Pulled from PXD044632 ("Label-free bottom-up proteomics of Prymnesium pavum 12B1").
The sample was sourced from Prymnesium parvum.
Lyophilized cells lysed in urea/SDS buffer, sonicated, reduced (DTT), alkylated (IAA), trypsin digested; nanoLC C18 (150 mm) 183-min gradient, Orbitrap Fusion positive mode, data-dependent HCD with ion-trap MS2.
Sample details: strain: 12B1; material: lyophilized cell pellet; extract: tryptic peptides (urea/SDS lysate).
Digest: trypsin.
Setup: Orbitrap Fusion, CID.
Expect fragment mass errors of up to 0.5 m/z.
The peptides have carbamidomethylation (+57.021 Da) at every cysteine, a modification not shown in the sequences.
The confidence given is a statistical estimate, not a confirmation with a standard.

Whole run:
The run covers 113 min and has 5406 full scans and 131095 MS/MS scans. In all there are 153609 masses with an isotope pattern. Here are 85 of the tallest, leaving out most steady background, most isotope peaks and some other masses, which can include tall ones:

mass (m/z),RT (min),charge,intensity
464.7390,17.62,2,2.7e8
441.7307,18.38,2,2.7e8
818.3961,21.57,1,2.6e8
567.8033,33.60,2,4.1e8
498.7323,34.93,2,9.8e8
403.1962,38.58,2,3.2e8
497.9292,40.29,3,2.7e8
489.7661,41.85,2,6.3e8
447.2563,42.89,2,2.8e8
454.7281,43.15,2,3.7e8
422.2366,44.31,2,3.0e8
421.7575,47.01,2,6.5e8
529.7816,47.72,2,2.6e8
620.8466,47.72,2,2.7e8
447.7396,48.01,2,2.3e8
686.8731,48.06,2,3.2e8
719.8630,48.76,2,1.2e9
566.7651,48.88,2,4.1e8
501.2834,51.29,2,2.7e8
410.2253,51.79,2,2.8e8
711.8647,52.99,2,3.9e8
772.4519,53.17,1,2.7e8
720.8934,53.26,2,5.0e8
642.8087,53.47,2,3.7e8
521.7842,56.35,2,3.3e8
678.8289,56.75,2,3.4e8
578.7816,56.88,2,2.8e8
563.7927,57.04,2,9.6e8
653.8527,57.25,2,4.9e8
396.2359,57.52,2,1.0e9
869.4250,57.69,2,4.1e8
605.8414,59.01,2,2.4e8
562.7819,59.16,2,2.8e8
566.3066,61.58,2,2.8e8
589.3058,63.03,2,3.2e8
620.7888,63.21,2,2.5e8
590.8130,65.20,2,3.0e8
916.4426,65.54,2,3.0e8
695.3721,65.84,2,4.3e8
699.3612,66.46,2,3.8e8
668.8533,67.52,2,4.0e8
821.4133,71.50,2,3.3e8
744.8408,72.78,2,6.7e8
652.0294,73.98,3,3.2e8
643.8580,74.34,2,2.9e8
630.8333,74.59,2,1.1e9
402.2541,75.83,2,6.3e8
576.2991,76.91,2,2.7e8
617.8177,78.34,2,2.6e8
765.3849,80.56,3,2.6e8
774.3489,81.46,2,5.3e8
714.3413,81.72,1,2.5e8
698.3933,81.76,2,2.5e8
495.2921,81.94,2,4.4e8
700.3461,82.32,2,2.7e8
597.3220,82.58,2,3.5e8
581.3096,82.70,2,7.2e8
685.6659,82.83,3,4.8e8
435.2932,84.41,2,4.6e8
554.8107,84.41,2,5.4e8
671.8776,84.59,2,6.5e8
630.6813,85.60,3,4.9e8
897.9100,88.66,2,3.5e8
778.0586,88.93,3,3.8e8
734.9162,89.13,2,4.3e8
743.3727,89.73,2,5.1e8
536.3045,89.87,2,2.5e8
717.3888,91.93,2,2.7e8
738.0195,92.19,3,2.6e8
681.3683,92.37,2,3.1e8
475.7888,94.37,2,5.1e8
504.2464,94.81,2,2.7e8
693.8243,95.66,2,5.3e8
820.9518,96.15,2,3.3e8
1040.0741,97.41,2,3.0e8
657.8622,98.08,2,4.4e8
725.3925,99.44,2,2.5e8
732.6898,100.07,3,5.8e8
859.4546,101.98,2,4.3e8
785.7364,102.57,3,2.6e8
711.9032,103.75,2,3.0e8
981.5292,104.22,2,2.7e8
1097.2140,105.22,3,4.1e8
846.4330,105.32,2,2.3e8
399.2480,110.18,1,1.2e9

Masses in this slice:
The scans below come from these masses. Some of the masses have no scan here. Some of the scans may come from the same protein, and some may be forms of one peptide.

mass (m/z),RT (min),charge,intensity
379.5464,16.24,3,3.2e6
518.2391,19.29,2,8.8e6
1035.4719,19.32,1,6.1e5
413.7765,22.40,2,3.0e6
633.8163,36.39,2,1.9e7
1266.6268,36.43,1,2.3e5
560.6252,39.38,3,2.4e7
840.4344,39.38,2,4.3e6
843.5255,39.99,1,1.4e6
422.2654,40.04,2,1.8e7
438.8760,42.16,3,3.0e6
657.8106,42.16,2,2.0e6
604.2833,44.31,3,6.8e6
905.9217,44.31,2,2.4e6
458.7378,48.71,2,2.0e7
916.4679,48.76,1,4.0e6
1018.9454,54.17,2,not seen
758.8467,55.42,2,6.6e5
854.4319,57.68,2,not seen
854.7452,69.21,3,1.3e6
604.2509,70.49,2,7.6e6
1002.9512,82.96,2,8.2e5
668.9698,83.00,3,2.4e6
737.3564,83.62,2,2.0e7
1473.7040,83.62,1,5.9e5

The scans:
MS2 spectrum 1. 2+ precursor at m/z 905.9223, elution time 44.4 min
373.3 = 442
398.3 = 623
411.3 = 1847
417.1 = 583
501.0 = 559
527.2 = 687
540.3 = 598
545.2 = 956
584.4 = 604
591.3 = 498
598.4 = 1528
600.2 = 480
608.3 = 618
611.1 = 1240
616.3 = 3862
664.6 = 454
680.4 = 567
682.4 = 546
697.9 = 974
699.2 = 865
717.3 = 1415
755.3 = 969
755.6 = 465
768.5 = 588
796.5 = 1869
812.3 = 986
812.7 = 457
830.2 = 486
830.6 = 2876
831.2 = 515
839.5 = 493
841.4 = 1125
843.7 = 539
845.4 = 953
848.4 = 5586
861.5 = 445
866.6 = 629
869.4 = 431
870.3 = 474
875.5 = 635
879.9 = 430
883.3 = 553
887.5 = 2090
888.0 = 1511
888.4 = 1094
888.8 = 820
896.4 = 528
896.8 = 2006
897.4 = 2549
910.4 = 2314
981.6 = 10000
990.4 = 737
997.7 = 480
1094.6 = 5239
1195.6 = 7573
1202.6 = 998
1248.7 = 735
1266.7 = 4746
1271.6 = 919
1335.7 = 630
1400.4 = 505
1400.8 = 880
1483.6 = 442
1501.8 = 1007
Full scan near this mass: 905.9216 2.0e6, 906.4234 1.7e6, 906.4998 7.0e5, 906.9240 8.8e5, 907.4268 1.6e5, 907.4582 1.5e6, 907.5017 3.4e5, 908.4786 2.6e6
Leading candidate: DGEDKATIANNAAETYK (99%)
Labelled peaks:
y9 981.6
y11 1195.6
y16++ 848.4
y10 1094.6
y12 1266.7
b6 616.3
b8 830.6
y8 910.4
prec-H2O++ 896.8
y7 796.5
y3 411.3
b6-H2O or y11++ 598.4
b7 717.3
y5 611.1
b15 1501.8
b8-H2O 812.3
y13++ 697.9
b5 545.2
b13 1271.6
b14 1400.8
b7-H2O 699.2
y12-H2O 1248.7
b5-H2O 527.2
y4 540.3
b4 417.1
b9-H2O 883.3
y6 682.4
y14++ 755.6
b15-H2O 1483.6

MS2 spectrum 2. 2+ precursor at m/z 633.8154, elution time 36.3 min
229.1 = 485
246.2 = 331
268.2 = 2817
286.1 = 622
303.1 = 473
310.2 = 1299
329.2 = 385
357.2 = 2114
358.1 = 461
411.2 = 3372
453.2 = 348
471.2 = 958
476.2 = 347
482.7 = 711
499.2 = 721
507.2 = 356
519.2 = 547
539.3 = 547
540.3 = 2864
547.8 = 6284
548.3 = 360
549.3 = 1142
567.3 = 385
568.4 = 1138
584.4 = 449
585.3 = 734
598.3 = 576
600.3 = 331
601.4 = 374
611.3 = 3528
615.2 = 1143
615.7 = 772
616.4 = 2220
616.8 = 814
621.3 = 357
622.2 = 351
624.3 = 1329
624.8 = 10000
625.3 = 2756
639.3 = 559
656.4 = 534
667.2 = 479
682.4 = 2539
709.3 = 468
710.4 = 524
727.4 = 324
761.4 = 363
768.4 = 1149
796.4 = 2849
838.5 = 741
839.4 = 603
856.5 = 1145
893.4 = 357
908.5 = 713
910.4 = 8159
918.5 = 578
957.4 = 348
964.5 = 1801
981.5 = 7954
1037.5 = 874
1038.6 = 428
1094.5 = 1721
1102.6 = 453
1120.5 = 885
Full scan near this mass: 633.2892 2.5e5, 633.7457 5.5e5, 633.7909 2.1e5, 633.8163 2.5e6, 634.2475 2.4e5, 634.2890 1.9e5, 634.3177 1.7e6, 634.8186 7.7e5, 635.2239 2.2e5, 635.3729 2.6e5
Compared with scan 1, this peptide measures about 544.21 Da lighter. Recurring here: scan 1's y3, y4, y5, y6, y7, y8, y9 and y10. Shifted by that mass: scan 1's b8 to 286.1 (b3 here), b13 to 727.4 (b8 here), b14 to 856.5 (b9 here), b15 to 957.4 (b10 here).
Leading candidate: ATIANNAAETYK (99%)
Labelled peaks:
prec-H2O++ 624.8
y8 910.4
y9 981.5
y10++ 547.8
y5 611.3
y3 411.2
y4 540.3
y7 796.4
b3-H2O 268.2
y6 682.4
b4 357.2
y9-NH3 964.5
y10 1094.5
y2 310.2
b9 856.5
b6-NH3 568.4
b5 471.2
b11 1120.5
b9-H2O 838.5
b6 585.3
b3 286.1
y11++ 598.3
b7-NH3 639.3
b7 656.4
b8-NH3 710.4
b8-H2O 709.3
b4 13C 358.1
b11-H2O 1102.6
b6-H2O 567.3
a4 329.2
y8-NH3 893.4
b5-H2O 453.2
b10 957.4
b8 727.4

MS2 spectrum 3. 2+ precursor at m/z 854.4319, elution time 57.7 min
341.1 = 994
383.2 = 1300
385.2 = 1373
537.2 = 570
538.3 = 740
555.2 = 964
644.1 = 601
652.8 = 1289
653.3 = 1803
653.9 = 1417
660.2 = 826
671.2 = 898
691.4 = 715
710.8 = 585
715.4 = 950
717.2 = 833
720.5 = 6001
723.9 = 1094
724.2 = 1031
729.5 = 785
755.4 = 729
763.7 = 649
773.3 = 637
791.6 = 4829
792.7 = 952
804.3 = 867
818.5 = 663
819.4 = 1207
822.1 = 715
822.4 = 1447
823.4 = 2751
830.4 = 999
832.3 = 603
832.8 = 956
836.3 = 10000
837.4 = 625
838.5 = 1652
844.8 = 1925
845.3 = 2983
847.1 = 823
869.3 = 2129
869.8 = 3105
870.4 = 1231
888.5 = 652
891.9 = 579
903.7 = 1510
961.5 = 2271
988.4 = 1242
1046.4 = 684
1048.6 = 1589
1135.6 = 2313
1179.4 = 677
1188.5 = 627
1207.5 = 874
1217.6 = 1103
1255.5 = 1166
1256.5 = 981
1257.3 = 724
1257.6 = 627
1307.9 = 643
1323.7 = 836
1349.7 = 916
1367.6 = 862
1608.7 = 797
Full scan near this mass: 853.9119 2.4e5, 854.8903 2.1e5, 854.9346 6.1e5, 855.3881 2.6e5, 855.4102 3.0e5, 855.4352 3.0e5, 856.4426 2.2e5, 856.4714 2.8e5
Leading candidate: [Formyl]-AATETASSGLAPTHPIR (80%); or something unlisted (20%)
Labelled peaks:
y6 720.5
y7 791.6
prec-H2O++ 845.3
y11 1135.6
y9 961.5
y10 1048.6
y3 385.2
b4-H2O 383.2
b11 988.4
b6-H2O 555.2
y7 13C 792.7
b9 804.3
b14 1323.7
b7 660.2
y16 1608.7
y13 1307.9
y12-H2O 1188.5

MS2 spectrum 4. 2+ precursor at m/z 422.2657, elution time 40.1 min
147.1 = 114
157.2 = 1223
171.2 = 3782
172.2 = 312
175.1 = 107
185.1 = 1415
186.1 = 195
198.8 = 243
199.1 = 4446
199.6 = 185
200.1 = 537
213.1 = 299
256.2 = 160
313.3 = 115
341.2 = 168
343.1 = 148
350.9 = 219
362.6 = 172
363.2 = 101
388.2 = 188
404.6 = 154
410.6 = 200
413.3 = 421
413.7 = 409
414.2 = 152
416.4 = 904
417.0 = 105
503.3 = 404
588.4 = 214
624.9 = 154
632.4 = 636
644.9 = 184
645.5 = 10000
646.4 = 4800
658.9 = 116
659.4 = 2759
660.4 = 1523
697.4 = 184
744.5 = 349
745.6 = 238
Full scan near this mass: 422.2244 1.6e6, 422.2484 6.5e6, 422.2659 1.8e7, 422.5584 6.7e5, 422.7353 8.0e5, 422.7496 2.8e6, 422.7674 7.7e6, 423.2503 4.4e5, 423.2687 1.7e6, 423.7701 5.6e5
Leading candidate: VVGSILQK (99%)
Labelled peaks:
y6 645.5
y6 13C 646.4
b2 199.1
a2 171.2
prec-H2O++ 413.3
y7 744.5
y5 588.4
b7 697.4
y1 147.1

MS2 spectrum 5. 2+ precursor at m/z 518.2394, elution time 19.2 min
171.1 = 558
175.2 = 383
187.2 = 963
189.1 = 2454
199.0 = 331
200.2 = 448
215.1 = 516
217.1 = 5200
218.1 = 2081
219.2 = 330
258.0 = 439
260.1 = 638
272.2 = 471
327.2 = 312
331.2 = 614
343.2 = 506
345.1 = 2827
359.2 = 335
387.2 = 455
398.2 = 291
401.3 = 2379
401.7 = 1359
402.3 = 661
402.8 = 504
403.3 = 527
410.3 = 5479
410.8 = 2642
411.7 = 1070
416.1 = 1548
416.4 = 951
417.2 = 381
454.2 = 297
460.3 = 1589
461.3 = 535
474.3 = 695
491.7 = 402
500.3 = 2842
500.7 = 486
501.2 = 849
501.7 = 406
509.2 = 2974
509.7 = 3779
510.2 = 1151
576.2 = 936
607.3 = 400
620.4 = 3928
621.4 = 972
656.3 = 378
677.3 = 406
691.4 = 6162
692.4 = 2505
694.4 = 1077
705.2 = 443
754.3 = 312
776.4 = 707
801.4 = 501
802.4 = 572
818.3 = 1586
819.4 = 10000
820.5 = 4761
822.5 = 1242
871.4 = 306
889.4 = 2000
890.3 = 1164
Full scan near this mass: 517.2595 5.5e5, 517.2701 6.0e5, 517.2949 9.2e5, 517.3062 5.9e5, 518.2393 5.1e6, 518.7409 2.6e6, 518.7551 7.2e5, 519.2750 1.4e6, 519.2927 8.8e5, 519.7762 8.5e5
Leading candidate: SEQACELAK (99%)
Labelled peaks:
y7 819.4
y6 691.4
y7++ 410.3
b2 217.1
y7 13C 820.5
y5 620.4
prec-H2O++ 509.7
b3 345.1
y6 13C 692.4
a2 189.1
y7-H2O++ 401.3
b8 889.4
y4 460.3
b7 818.3
b4 416.1
b8 13C 890.3
y5 13C 621.4
b5 576.2
y3 331.2
y7-NH3 802.4
y4 13C 461.3
y2-H2O 200.2
b6 705.2
a6 677.3
b2-H2O 199.0
b3-H2O 327.2
b8-H2O 871.4
b4-H2O 398.2

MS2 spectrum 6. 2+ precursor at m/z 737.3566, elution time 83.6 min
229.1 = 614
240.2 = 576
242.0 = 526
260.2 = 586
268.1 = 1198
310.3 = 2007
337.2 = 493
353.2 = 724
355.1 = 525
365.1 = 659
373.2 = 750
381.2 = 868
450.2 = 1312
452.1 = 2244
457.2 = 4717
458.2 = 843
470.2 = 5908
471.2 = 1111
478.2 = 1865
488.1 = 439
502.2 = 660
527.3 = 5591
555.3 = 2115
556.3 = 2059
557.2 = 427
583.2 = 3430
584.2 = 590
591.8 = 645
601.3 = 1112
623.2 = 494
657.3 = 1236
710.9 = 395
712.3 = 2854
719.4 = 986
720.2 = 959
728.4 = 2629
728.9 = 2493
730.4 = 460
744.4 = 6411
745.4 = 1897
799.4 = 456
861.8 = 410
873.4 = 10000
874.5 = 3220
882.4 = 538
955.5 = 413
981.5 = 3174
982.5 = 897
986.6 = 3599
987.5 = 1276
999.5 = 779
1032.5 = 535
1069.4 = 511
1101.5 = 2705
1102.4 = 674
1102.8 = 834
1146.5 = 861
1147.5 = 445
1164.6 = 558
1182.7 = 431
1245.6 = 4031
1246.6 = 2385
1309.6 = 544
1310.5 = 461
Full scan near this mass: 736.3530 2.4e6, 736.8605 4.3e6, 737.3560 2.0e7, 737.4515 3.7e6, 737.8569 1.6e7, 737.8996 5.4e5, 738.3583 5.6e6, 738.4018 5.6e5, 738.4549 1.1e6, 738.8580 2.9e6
Leading candidate: EVGSDIESTVFYK (99%)
Labelled peaks:
y7 873.4
y6 744.4
b5-H2O 470.2
y3 457.2
y11 1245.6
y8 986.6
b6-H2O 583.2
y7 13C 874.5
b7-H2O 712.3
y9 1101.5
prec-H2O++ 728.4
y11 13C 1246.6
y4 556.3
y2 310.3
y6 13C 745.4
y8 13C 987.5
y5 657.3
b3-H2O 268.1
b6 601.3
b5-H2O 13C 471.2
b11-H2O 1146.5
y3 13C 458.2
b10-H2O 999.5
b4 373.2
y9 13C 1102.4
b2 229.1
b6-H2O 13C 584.2
b11 1164.6
b12-H2O 1309.6
b4-H2O 355.1
b12-H2O 13C 1310.5
b7 730.4
b8-H2O 799.4
b5 488.1
y4 13C 557.2

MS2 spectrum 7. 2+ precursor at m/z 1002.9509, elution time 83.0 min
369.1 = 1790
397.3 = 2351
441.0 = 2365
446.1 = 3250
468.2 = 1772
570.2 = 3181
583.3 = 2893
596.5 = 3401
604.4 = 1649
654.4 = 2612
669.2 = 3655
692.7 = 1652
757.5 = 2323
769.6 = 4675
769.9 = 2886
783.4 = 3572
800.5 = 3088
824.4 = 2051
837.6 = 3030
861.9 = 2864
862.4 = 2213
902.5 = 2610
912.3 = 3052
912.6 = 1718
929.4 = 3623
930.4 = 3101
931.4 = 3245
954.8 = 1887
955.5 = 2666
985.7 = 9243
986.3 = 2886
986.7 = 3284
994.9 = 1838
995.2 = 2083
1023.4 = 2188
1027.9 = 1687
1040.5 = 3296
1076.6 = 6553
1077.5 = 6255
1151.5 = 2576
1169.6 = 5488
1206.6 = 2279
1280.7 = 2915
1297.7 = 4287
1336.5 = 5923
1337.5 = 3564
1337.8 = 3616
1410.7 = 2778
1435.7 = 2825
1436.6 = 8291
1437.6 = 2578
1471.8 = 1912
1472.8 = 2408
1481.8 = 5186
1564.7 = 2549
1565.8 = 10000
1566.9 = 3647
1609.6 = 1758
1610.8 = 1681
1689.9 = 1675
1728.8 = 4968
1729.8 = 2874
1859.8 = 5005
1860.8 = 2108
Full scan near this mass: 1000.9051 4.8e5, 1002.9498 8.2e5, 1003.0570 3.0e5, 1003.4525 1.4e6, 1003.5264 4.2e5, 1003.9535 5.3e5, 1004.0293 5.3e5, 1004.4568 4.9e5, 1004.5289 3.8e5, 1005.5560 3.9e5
Leading candidate: LAEQAERYDEMVEYMK (90%)
Labelled peaks:
b9 1076.6
b11 1336.5
y5 669.2
y7 929.4
b11 13C 1337.5
y4 570.2
y6 800.5
b12 1435.7
b13 1564.7
y3 441.0
prec-NH3++ 994.9
y9++ 604.4

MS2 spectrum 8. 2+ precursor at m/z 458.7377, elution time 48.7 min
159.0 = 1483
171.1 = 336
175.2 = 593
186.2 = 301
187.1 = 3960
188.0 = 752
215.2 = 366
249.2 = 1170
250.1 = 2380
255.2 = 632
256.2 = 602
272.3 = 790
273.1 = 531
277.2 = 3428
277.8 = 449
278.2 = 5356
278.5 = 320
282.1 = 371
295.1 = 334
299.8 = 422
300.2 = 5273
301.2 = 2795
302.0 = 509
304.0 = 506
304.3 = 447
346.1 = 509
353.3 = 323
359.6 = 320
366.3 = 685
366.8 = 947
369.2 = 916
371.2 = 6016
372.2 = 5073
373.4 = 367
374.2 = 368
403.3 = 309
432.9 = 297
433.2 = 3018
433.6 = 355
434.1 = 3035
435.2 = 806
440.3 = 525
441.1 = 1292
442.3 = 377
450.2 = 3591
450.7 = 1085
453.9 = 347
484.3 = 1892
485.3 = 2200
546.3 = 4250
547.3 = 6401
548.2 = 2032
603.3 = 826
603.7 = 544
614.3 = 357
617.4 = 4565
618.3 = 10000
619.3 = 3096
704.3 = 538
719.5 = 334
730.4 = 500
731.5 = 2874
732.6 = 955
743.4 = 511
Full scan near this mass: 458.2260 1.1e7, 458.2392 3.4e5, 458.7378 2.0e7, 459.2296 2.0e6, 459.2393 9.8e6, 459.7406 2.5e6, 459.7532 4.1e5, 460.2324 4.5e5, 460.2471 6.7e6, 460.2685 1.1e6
Leading candidate: DALALEER (99%)
Labelled peaks:
b4 371.2
b3 300.2
y5 617.4
y4 546.3
b2 187.1
y3 433.2
b5 484.3
a2 159.0
a3 272.3
y1 175.2
y6 730.4
y2 304.3
b3-H2O 282.1

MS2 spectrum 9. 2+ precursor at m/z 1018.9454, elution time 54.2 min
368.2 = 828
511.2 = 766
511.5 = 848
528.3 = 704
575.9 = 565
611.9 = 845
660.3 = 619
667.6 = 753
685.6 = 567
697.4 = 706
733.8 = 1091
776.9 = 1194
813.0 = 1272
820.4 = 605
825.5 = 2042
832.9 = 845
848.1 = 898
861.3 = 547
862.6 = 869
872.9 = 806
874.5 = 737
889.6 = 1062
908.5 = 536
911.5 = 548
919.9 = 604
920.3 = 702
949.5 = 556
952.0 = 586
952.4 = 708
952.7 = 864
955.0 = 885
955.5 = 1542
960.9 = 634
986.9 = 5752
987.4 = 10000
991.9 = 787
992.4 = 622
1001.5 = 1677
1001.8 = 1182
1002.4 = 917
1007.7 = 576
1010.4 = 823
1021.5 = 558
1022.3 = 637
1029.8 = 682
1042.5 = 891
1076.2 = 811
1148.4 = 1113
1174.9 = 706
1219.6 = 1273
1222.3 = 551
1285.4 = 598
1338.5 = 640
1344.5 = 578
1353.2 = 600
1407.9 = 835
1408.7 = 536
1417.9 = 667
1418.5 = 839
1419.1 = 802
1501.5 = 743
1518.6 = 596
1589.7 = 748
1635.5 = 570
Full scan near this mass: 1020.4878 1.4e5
Leading candidate: LAEQAERYDEM[Oxidation]VEYM[Oxidation]K (65%); or M[Oxidation]SGRGDEEGTAQAAAAEVDR (10%); or something unlisted (25%)
Labelled peaks, assuming the first:
y13++ 862.6
y8 or b9 1076.2
y5 685.6
y9-NH3 1222.3

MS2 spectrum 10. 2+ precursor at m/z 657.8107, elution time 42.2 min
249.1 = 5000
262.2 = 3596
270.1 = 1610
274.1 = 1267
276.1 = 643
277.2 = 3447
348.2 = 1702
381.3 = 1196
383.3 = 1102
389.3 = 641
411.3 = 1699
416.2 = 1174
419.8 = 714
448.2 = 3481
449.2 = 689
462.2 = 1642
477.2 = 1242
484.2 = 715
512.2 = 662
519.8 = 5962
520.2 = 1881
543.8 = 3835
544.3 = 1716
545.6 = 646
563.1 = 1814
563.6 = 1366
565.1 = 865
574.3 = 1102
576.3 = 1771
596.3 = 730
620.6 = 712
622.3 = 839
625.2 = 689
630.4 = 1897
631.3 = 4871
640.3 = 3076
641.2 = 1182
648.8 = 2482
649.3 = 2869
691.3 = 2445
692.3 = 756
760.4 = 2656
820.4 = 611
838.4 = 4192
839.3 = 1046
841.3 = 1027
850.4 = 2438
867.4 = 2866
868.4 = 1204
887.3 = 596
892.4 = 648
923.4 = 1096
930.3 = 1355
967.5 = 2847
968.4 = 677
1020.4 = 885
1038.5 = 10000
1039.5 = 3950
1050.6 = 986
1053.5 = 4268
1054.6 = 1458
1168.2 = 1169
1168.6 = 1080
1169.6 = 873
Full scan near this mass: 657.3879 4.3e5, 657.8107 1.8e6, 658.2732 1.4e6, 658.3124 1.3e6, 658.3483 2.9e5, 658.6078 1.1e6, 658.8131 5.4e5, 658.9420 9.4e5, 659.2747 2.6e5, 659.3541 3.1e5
Leading candidate: YLAEFKDGEDK (99%)
Labelled peaks:
y9 1038.5
y9++ 519.8
a2 249.1
b9 1053.5
y7 838.4
y9 13C 1039.5
y2 262.2
y4 448.2
b2 277.2
b7 867.4
y8 967.5
prec-H2O++ 648.8
y6 691.3
b7-NH3 850.4
y5 563.1
b3 348.2
b9 13C 1054.6
b4 477.2
b7 13C 868.4
b10 1168.6
y7 13C 839.3
b10 13C 1169.6
y6 13C 692.3
a5 596.3
y8++ 484.2
y7++ 419.8
y8 13C 968.4
y7-H2O 820.4

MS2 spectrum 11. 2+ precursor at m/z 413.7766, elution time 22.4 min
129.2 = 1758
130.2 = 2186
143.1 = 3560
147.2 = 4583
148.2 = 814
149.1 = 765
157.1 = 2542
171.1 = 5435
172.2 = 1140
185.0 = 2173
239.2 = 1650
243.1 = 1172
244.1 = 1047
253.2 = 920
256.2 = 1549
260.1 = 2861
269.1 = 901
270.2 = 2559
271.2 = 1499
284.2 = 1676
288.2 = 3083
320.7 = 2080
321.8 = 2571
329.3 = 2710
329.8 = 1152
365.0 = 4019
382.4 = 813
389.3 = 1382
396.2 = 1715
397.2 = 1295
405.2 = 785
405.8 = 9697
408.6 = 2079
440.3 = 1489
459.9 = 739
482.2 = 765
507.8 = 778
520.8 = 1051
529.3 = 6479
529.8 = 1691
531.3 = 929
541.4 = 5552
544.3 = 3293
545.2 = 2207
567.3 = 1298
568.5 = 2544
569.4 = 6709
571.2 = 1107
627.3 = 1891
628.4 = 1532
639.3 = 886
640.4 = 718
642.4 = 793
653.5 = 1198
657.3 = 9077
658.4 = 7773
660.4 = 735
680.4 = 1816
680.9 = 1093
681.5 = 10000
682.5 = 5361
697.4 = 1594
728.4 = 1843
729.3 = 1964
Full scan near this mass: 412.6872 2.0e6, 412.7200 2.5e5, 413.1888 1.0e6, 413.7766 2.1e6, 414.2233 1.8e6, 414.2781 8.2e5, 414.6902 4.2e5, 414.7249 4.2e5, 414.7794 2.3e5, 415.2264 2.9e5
Leading candidate: no confident match

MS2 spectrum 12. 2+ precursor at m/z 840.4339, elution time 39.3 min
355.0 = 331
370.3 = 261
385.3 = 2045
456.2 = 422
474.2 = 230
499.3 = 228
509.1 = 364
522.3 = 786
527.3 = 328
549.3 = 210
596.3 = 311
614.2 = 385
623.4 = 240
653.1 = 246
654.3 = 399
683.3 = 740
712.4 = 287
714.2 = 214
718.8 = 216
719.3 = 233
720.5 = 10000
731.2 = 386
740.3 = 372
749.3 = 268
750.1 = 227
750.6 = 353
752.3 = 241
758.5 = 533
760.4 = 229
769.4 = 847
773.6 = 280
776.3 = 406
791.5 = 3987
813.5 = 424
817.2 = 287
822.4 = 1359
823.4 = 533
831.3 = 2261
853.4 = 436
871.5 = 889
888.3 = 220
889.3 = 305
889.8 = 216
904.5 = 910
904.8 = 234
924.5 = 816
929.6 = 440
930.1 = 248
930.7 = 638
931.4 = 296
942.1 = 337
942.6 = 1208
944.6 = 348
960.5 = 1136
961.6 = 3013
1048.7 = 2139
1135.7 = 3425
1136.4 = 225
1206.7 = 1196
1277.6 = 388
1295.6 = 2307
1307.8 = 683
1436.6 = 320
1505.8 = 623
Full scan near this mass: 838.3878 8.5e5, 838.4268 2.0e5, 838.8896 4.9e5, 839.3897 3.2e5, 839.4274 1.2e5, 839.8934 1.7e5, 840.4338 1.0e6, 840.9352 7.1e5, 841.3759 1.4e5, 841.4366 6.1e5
Leading candidate: AATETASSGLAPTHPIR (99%)
Labelled peaks:
y6 720.5
y7 791.5
y11 1135.7
y9 961.6
b14 1295.6
prec-H2O++ 831.3
y10 1048.7
y3 385.3
b11-H2O 942.6
y12 1206.7
b11 960.5
y8 904.5
b10-H2O 871.5
y15++ 769.4
y4 522.3
y13 1307.8
b16 1505.8
b9-H2O 758.5
b5-H2O 456.2
b9 776.3
b14-H2O 1277.6
b7-H2O 614.2
y9-NH3 944.6
b6-H2O 527.3
b10 889.3
y5 623.4
b8 719.3
b5 474.2

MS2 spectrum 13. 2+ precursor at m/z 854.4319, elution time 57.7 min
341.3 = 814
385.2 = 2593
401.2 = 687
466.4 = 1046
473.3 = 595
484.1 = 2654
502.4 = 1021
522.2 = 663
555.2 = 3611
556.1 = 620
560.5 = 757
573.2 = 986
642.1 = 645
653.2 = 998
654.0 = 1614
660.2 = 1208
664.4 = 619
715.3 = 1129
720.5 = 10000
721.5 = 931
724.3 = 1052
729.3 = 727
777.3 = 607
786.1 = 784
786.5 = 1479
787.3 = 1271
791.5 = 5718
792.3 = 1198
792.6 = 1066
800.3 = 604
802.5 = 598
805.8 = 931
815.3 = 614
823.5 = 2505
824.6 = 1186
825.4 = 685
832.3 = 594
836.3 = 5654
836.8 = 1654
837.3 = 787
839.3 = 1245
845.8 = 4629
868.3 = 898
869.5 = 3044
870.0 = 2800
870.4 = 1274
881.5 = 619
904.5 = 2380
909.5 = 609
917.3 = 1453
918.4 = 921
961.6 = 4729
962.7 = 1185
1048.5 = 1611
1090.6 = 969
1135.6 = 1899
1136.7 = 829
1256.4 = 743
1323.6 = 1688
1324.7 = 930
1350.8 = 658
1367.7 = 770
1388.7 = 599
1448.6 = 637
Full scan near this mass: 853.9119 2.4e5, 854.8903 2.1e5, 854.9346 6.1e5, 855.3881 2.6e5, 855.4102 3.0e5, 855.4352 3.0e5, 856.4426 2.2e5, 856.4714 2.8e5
Compared with scan 12, this peptide measures about 28.00 Da heavier. The peaks in common include scan 12's y3, y4, y6, y7, y8, y9, y10 and y11. Moved by the same mass: scan 12's b10 to 917.3, b14 to 1323.6.
Leading candidate: [Formyl]-AATETASSGLAPTHPIR (80%); or something unlisted (20%)
Labelled peaks:
y6 720.5
y7 791.5
y9 961.6
prec-H2O++ 845.8
b6-H2O 555.2
b5-H2O 484.1
y3 385.2
y8 904.5
y11 1135.6
b14 1323.6
y10 1048.5
b10 917.3
b7 660.2
y9 13C 962.7
b6 573.2
y6 13C 721.5
b14 13C 1324.7
b10 13C 918.4
y11 13C 1136.7
b8-H2O 729.3
b4 401.2
y4 522.2
b7-H2O 642.1
b6-H2O 13C 556.1

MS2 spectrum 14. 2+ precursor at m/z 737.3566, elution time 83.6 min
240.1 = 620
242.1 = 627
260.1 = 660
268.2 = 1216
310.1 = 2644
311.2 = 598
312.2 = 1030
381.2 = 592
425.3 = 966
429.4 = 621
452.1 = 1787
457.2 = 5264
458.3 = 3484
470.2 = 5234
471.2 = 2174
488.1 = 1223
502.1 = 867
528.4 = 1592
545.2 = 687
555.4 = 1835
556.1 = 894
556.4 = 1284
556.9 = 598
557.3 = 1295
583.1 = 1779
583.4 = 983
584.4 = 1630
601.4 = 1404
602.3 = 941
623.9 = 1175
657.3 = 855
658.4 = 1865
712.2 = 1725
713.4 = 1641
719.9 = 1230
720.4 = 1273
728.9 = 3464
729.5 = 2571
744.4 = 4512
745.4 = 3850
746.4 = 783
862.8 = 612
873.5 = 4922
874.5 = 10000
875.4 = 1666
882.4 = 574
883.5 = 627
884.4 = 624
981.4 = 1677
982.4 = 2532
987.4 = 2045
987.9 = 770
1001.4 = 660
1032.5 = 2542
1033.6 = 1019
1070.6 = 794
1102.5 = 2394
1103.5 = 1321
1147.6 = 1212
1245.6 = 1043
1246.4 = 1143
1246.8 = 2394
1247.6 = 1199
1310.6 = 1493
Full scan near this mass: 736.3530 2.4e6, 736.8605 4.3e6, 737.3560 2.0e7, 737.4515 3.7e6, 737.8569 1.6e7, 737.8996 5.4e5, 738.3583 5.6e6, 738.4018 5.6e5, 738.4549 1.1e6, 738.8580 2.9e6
Same precursor as scan 6 and at about the same time. Shared peaks include that scan's b6, y2, y3, y4, y5, y6, y7 and y11.
Leading candidate: EVGSDIESTVFYK (99%)
Labelled peaks:
y3 457.2
b5-H2O 470.2
y7 873.5
y6 744.4
y2 310.1
b5-H2O 13C 471.2
b7-H2O 712.2
b6 601.4
b5 488.1
b3-H2O 268.2
y11 1245.6
b6-H2O 583.4
y4 556.1
y5 657.3

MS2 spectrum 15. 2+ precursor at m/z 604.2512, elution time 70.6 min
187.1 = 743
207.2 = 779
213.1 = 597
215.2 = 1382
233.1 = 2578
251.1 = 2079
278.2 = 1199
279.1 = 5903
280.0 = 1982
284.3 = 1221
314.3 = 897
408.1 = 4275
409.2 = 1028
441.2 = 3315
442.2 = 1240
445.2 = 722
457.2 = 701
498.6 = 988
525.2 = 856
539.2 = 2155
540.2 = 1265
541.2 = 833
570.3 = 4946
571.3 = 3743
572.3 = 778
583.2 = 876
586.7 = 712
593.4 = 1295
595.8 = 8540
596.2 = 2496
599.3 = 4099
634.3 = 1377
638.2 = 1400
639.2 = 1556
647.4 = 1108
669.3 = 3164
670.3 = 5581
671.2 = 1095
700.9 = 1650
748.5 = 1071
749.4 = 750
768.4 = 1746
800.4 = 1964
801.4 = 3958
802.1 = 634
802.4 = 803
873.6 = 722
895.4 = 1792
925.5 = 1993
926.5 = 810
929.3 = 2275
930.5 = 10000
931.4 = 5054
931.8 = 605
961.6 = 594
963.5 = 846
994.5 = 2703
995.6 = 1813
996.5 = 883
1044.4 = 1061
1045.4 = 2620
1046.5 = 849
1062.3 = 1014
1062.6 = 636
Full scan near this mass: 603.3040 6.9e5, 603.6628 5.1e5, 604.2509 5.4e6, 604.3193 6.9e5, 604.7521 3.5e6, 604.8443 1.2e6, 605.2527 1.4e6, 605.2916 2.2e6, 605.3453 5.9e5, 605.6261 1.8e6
Relative to scan 7, this peptide measures about 797.40 Da lighter. Shared peaks include that scan's y3, y4, y5, y6 and y7. Shifted by that mass: that scan's b9 to 279.1 (b2 here), b11 to 539.2 (b4 here), b12 to 638.2 (b5 here).
Leading candidate: YDEMVEYMK (99%)
Labelled peaks:
b7 930.5
b2 279.1
b7 13C 931.4
y4 570.3
b3 408.1
y3 441.2
y5 669.3
y7 929.3
b4 539.2
a2 251.1
y6 800.4
b5 638.2
y3 13C 442.2
y2 278.2
y8 1044.4
b3 13C 409.2

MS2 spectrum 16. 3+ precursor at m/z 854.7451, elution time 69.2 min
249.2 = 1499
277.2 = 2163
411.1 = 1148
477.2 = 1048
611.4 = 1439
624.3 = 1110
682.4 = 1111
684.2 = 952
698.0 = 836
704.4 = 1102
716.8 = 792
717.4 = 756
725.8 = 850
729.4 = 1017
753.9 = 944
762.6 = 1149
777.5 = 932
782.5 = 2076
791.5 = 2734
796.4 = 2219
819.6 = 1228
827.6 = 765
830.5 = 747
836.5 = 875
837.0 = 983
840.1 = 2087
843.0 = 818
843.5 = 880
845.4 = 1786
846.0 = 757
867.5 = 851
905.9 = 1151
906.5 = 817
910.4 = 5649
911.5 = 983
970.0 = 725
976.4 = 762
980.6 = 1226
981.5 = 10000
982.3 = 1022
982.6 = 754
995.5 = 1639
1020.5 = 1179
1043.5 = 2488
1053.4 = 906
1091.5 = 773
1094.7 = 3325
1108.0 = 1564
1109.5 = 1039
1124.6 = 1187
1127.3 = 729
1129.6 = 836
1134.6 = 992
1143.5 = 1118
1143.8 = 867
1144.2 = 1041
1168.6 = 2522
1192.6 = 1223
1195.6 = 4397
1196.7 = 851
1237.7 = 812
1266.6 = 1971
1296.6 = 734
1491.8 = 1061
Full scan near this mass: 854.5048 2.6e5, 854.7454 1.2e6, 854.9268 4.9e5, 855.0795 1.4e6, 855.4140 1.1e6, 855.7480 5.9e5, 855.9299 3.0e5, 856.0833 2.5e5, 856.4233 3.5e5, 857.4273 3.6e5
Compared with scan 1, the neutral mass is about 751.38 Da heavier. Shared peaks include scan 1's y6, y7, y8, y9, y10, y11, y12 and y13++. Shifted by that mass: that scan's b4 to 1168.6 (b10 here), b5 to 1296.6 (b11 here).
Leading candidate: YLAEFKDGEDKATIANNAAETYK (99%)
Labelled peaks:
y9 981.5
y8 910.4
y11 1195.6
y10 1094.7
b14++ 791.5
b10 1168.6
y19++ 1043.5
y7 796.4
b2 277.2
b14-H2O++ 782.5
y12 1266.6
y20++ 1108.0
a2 249.2
y5 611.4
y17++ 905.9
y3 411.1
y21++ 1143.5
y6 682.4
b5 624.3
y14-H2O 1491.8
b4 477.2
y21-H2O++ 1134.6
y8 13C 911.5
b9 1053.4
y11 13C 1196.7
b7 867.5
y13++ 698.0
b18++ 976.4
b11 1296.6
b21++ 1127.3
y18++ 970.0

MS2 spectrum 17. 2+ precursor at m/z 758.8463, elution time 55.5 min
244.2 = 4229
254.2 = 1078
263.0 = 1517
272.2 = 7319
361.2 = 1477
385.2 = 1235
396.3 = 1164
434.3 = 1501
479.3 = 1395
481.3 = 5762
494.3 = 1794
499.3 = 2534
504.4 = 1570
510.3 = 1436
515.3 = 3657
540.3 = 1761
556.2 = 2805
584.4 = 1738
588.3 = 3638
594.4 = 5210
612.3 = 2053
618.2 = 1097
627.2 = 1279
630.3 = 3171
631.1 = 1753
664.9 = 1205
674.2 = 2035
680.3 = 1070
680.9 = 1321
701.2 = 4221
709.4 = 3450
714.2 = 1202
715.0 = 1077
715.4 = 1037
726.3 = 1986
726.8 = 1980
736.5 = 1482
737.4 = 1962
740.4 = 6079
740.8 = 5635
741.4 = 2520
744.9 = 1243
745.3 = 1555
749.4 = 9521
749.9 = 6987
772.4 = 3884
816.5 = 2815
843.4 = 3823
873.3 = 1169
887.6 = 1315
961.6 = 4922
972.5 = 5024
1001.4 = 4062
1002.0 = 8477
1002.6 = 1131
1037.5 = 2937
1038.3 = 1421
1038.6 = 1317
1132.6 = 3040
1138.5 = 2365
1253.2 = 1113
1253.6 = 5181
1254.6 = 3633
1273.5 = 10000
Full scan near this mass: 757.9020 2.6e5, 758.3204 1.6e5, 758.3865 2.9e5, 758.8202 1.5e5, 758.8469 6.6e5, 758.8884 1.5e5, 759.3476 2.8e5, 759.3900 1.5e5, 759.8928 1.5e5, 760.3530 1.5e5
Leading candidate: AAELCEAAADGDVPK (99%)
Labelled peaks:
b13 1273.5
prec-H2O++ 749.4
b3 272.2
y10 972.5
y2 or a3 244.2
y7 701.2
y8 772.4
y9 843.4
y5 515.3
y6 630.3
y11 1132.6
b8 816.5
y6-H2O 612.3
b6 674.2
b7 745.3
b4 385.2

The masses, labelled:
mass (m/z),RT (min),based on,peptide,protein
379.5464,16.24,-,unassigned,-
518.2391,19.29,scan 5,SEQACELAK,14-3-3 domain-containing protein (A0AB34JYH1)
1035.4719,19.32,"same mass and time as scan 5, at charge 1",SEQACELAK,14-3-3 domain-containing protein (A0AB34JYH1)
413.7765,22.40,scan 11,unassigned,-
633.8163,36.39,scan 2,ATIANNAAETYK,14-3-3 domain-containing protein (A0AB34JYH1)
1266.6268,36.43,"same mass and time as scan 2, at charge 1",ATIANNAAETYK,14-3-3 domain-containing protein (A0AB34JYH1)
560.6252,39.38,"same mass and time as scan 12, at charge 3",AATETASSGLAPTHPIR,14-3-3 domain-containing protein (A0AB34JYH1)
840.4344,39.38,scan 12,AATETASSGLAPTHPIR,14-3-3 domain-containing protein (A0AB34JYH1)
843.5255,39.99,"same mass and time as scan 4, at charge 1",VVGSILQK,14-3-3 domain-containing protein (A0AB34JYH1)
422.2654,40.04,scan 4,VVGSILQK,14-3-3 domain-containing protein (A0AB34JYH1)
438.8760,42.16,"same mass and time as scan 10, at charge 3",YLAEFKDGEDK,14-3-3 domain-containing protein (A0AB34JYH1)
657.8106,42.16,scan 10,YLAEFKDGEDK,14-3-3 domain-containing protein (A0AB34JYH1)
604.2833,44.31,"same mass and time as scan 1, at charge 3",DGEDKATIANNAAETYK,14-3-3 domain-containing protein (A0AB34JYH1)
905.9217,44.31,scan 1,DGEDKATIANNAAETYK,14-3-3 domain-containing protein (A0AB34JYH1)
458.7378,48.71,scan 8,DALALEER,14-3-3 domain-containing protein (A0AB34JYH1)
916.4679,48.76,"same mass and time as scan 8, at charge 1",DALALEER,14-3-3 domain-containing protein (A0AB34JYH1)
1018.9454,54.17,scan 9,LAEQAERYDEM[Oxidation]VEYM[Oxidation]K (uncertain),"14-3-3 domain-containing protein (A0AB34JYH1), if the peptide is right"
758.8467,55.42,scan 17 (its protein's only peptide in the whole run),AAELCEAAADGDVPK,Cyclic nucleotide-binding domain-containing protein (A0AB34IH78) (rests on one peptide)
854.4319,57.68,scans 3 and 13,[Formyl]-AATETASSGLAPTHPIR (uncertain),"14-3-3 domain-containing protein (A0AB34JYH1), if the peptide is right"
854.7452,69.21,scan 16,YLAEFKDGEDKATIANNAAETYK,14-3-3 domain-containing protein (A0AB34JYH1)
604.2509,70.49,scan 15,YDEMVEYMK,14-3-3 domain-containing protein (A0AB34JYH1)
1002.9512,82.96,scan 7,LAEQAERYDEMVEYMK,14-3-3 domain-containing protein (A0AB34JYH1)
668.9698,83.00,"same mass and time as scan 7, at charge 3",LAEQAERYDEMVEYMK,14-3-3 domain-containing protein (A0AB34JYH1)
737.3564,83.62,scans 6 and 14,EVGSDIESTVFYK,14-3-3 domain-containing protein (A0AB34JYH1)
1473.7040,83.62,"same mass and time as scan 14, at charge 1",EVGSDIESTVFYK,14-3-3 domain-containing protein (A0AB34JYH1)

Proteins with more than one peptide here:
- Scans 1, 2, 4, 5, 6, 7, 8, 10, 12, 14, 15 and 16: 11 peptides of 14-3-3 domain-containing protein (AB1Y20_020595, A0AB34JYH1). These scans cover residues 43-58, 65-72, 92-99, 141-153, 162-201 and 219-227 of its 269 residues. Scans 3, 9 and 13 may belong here too.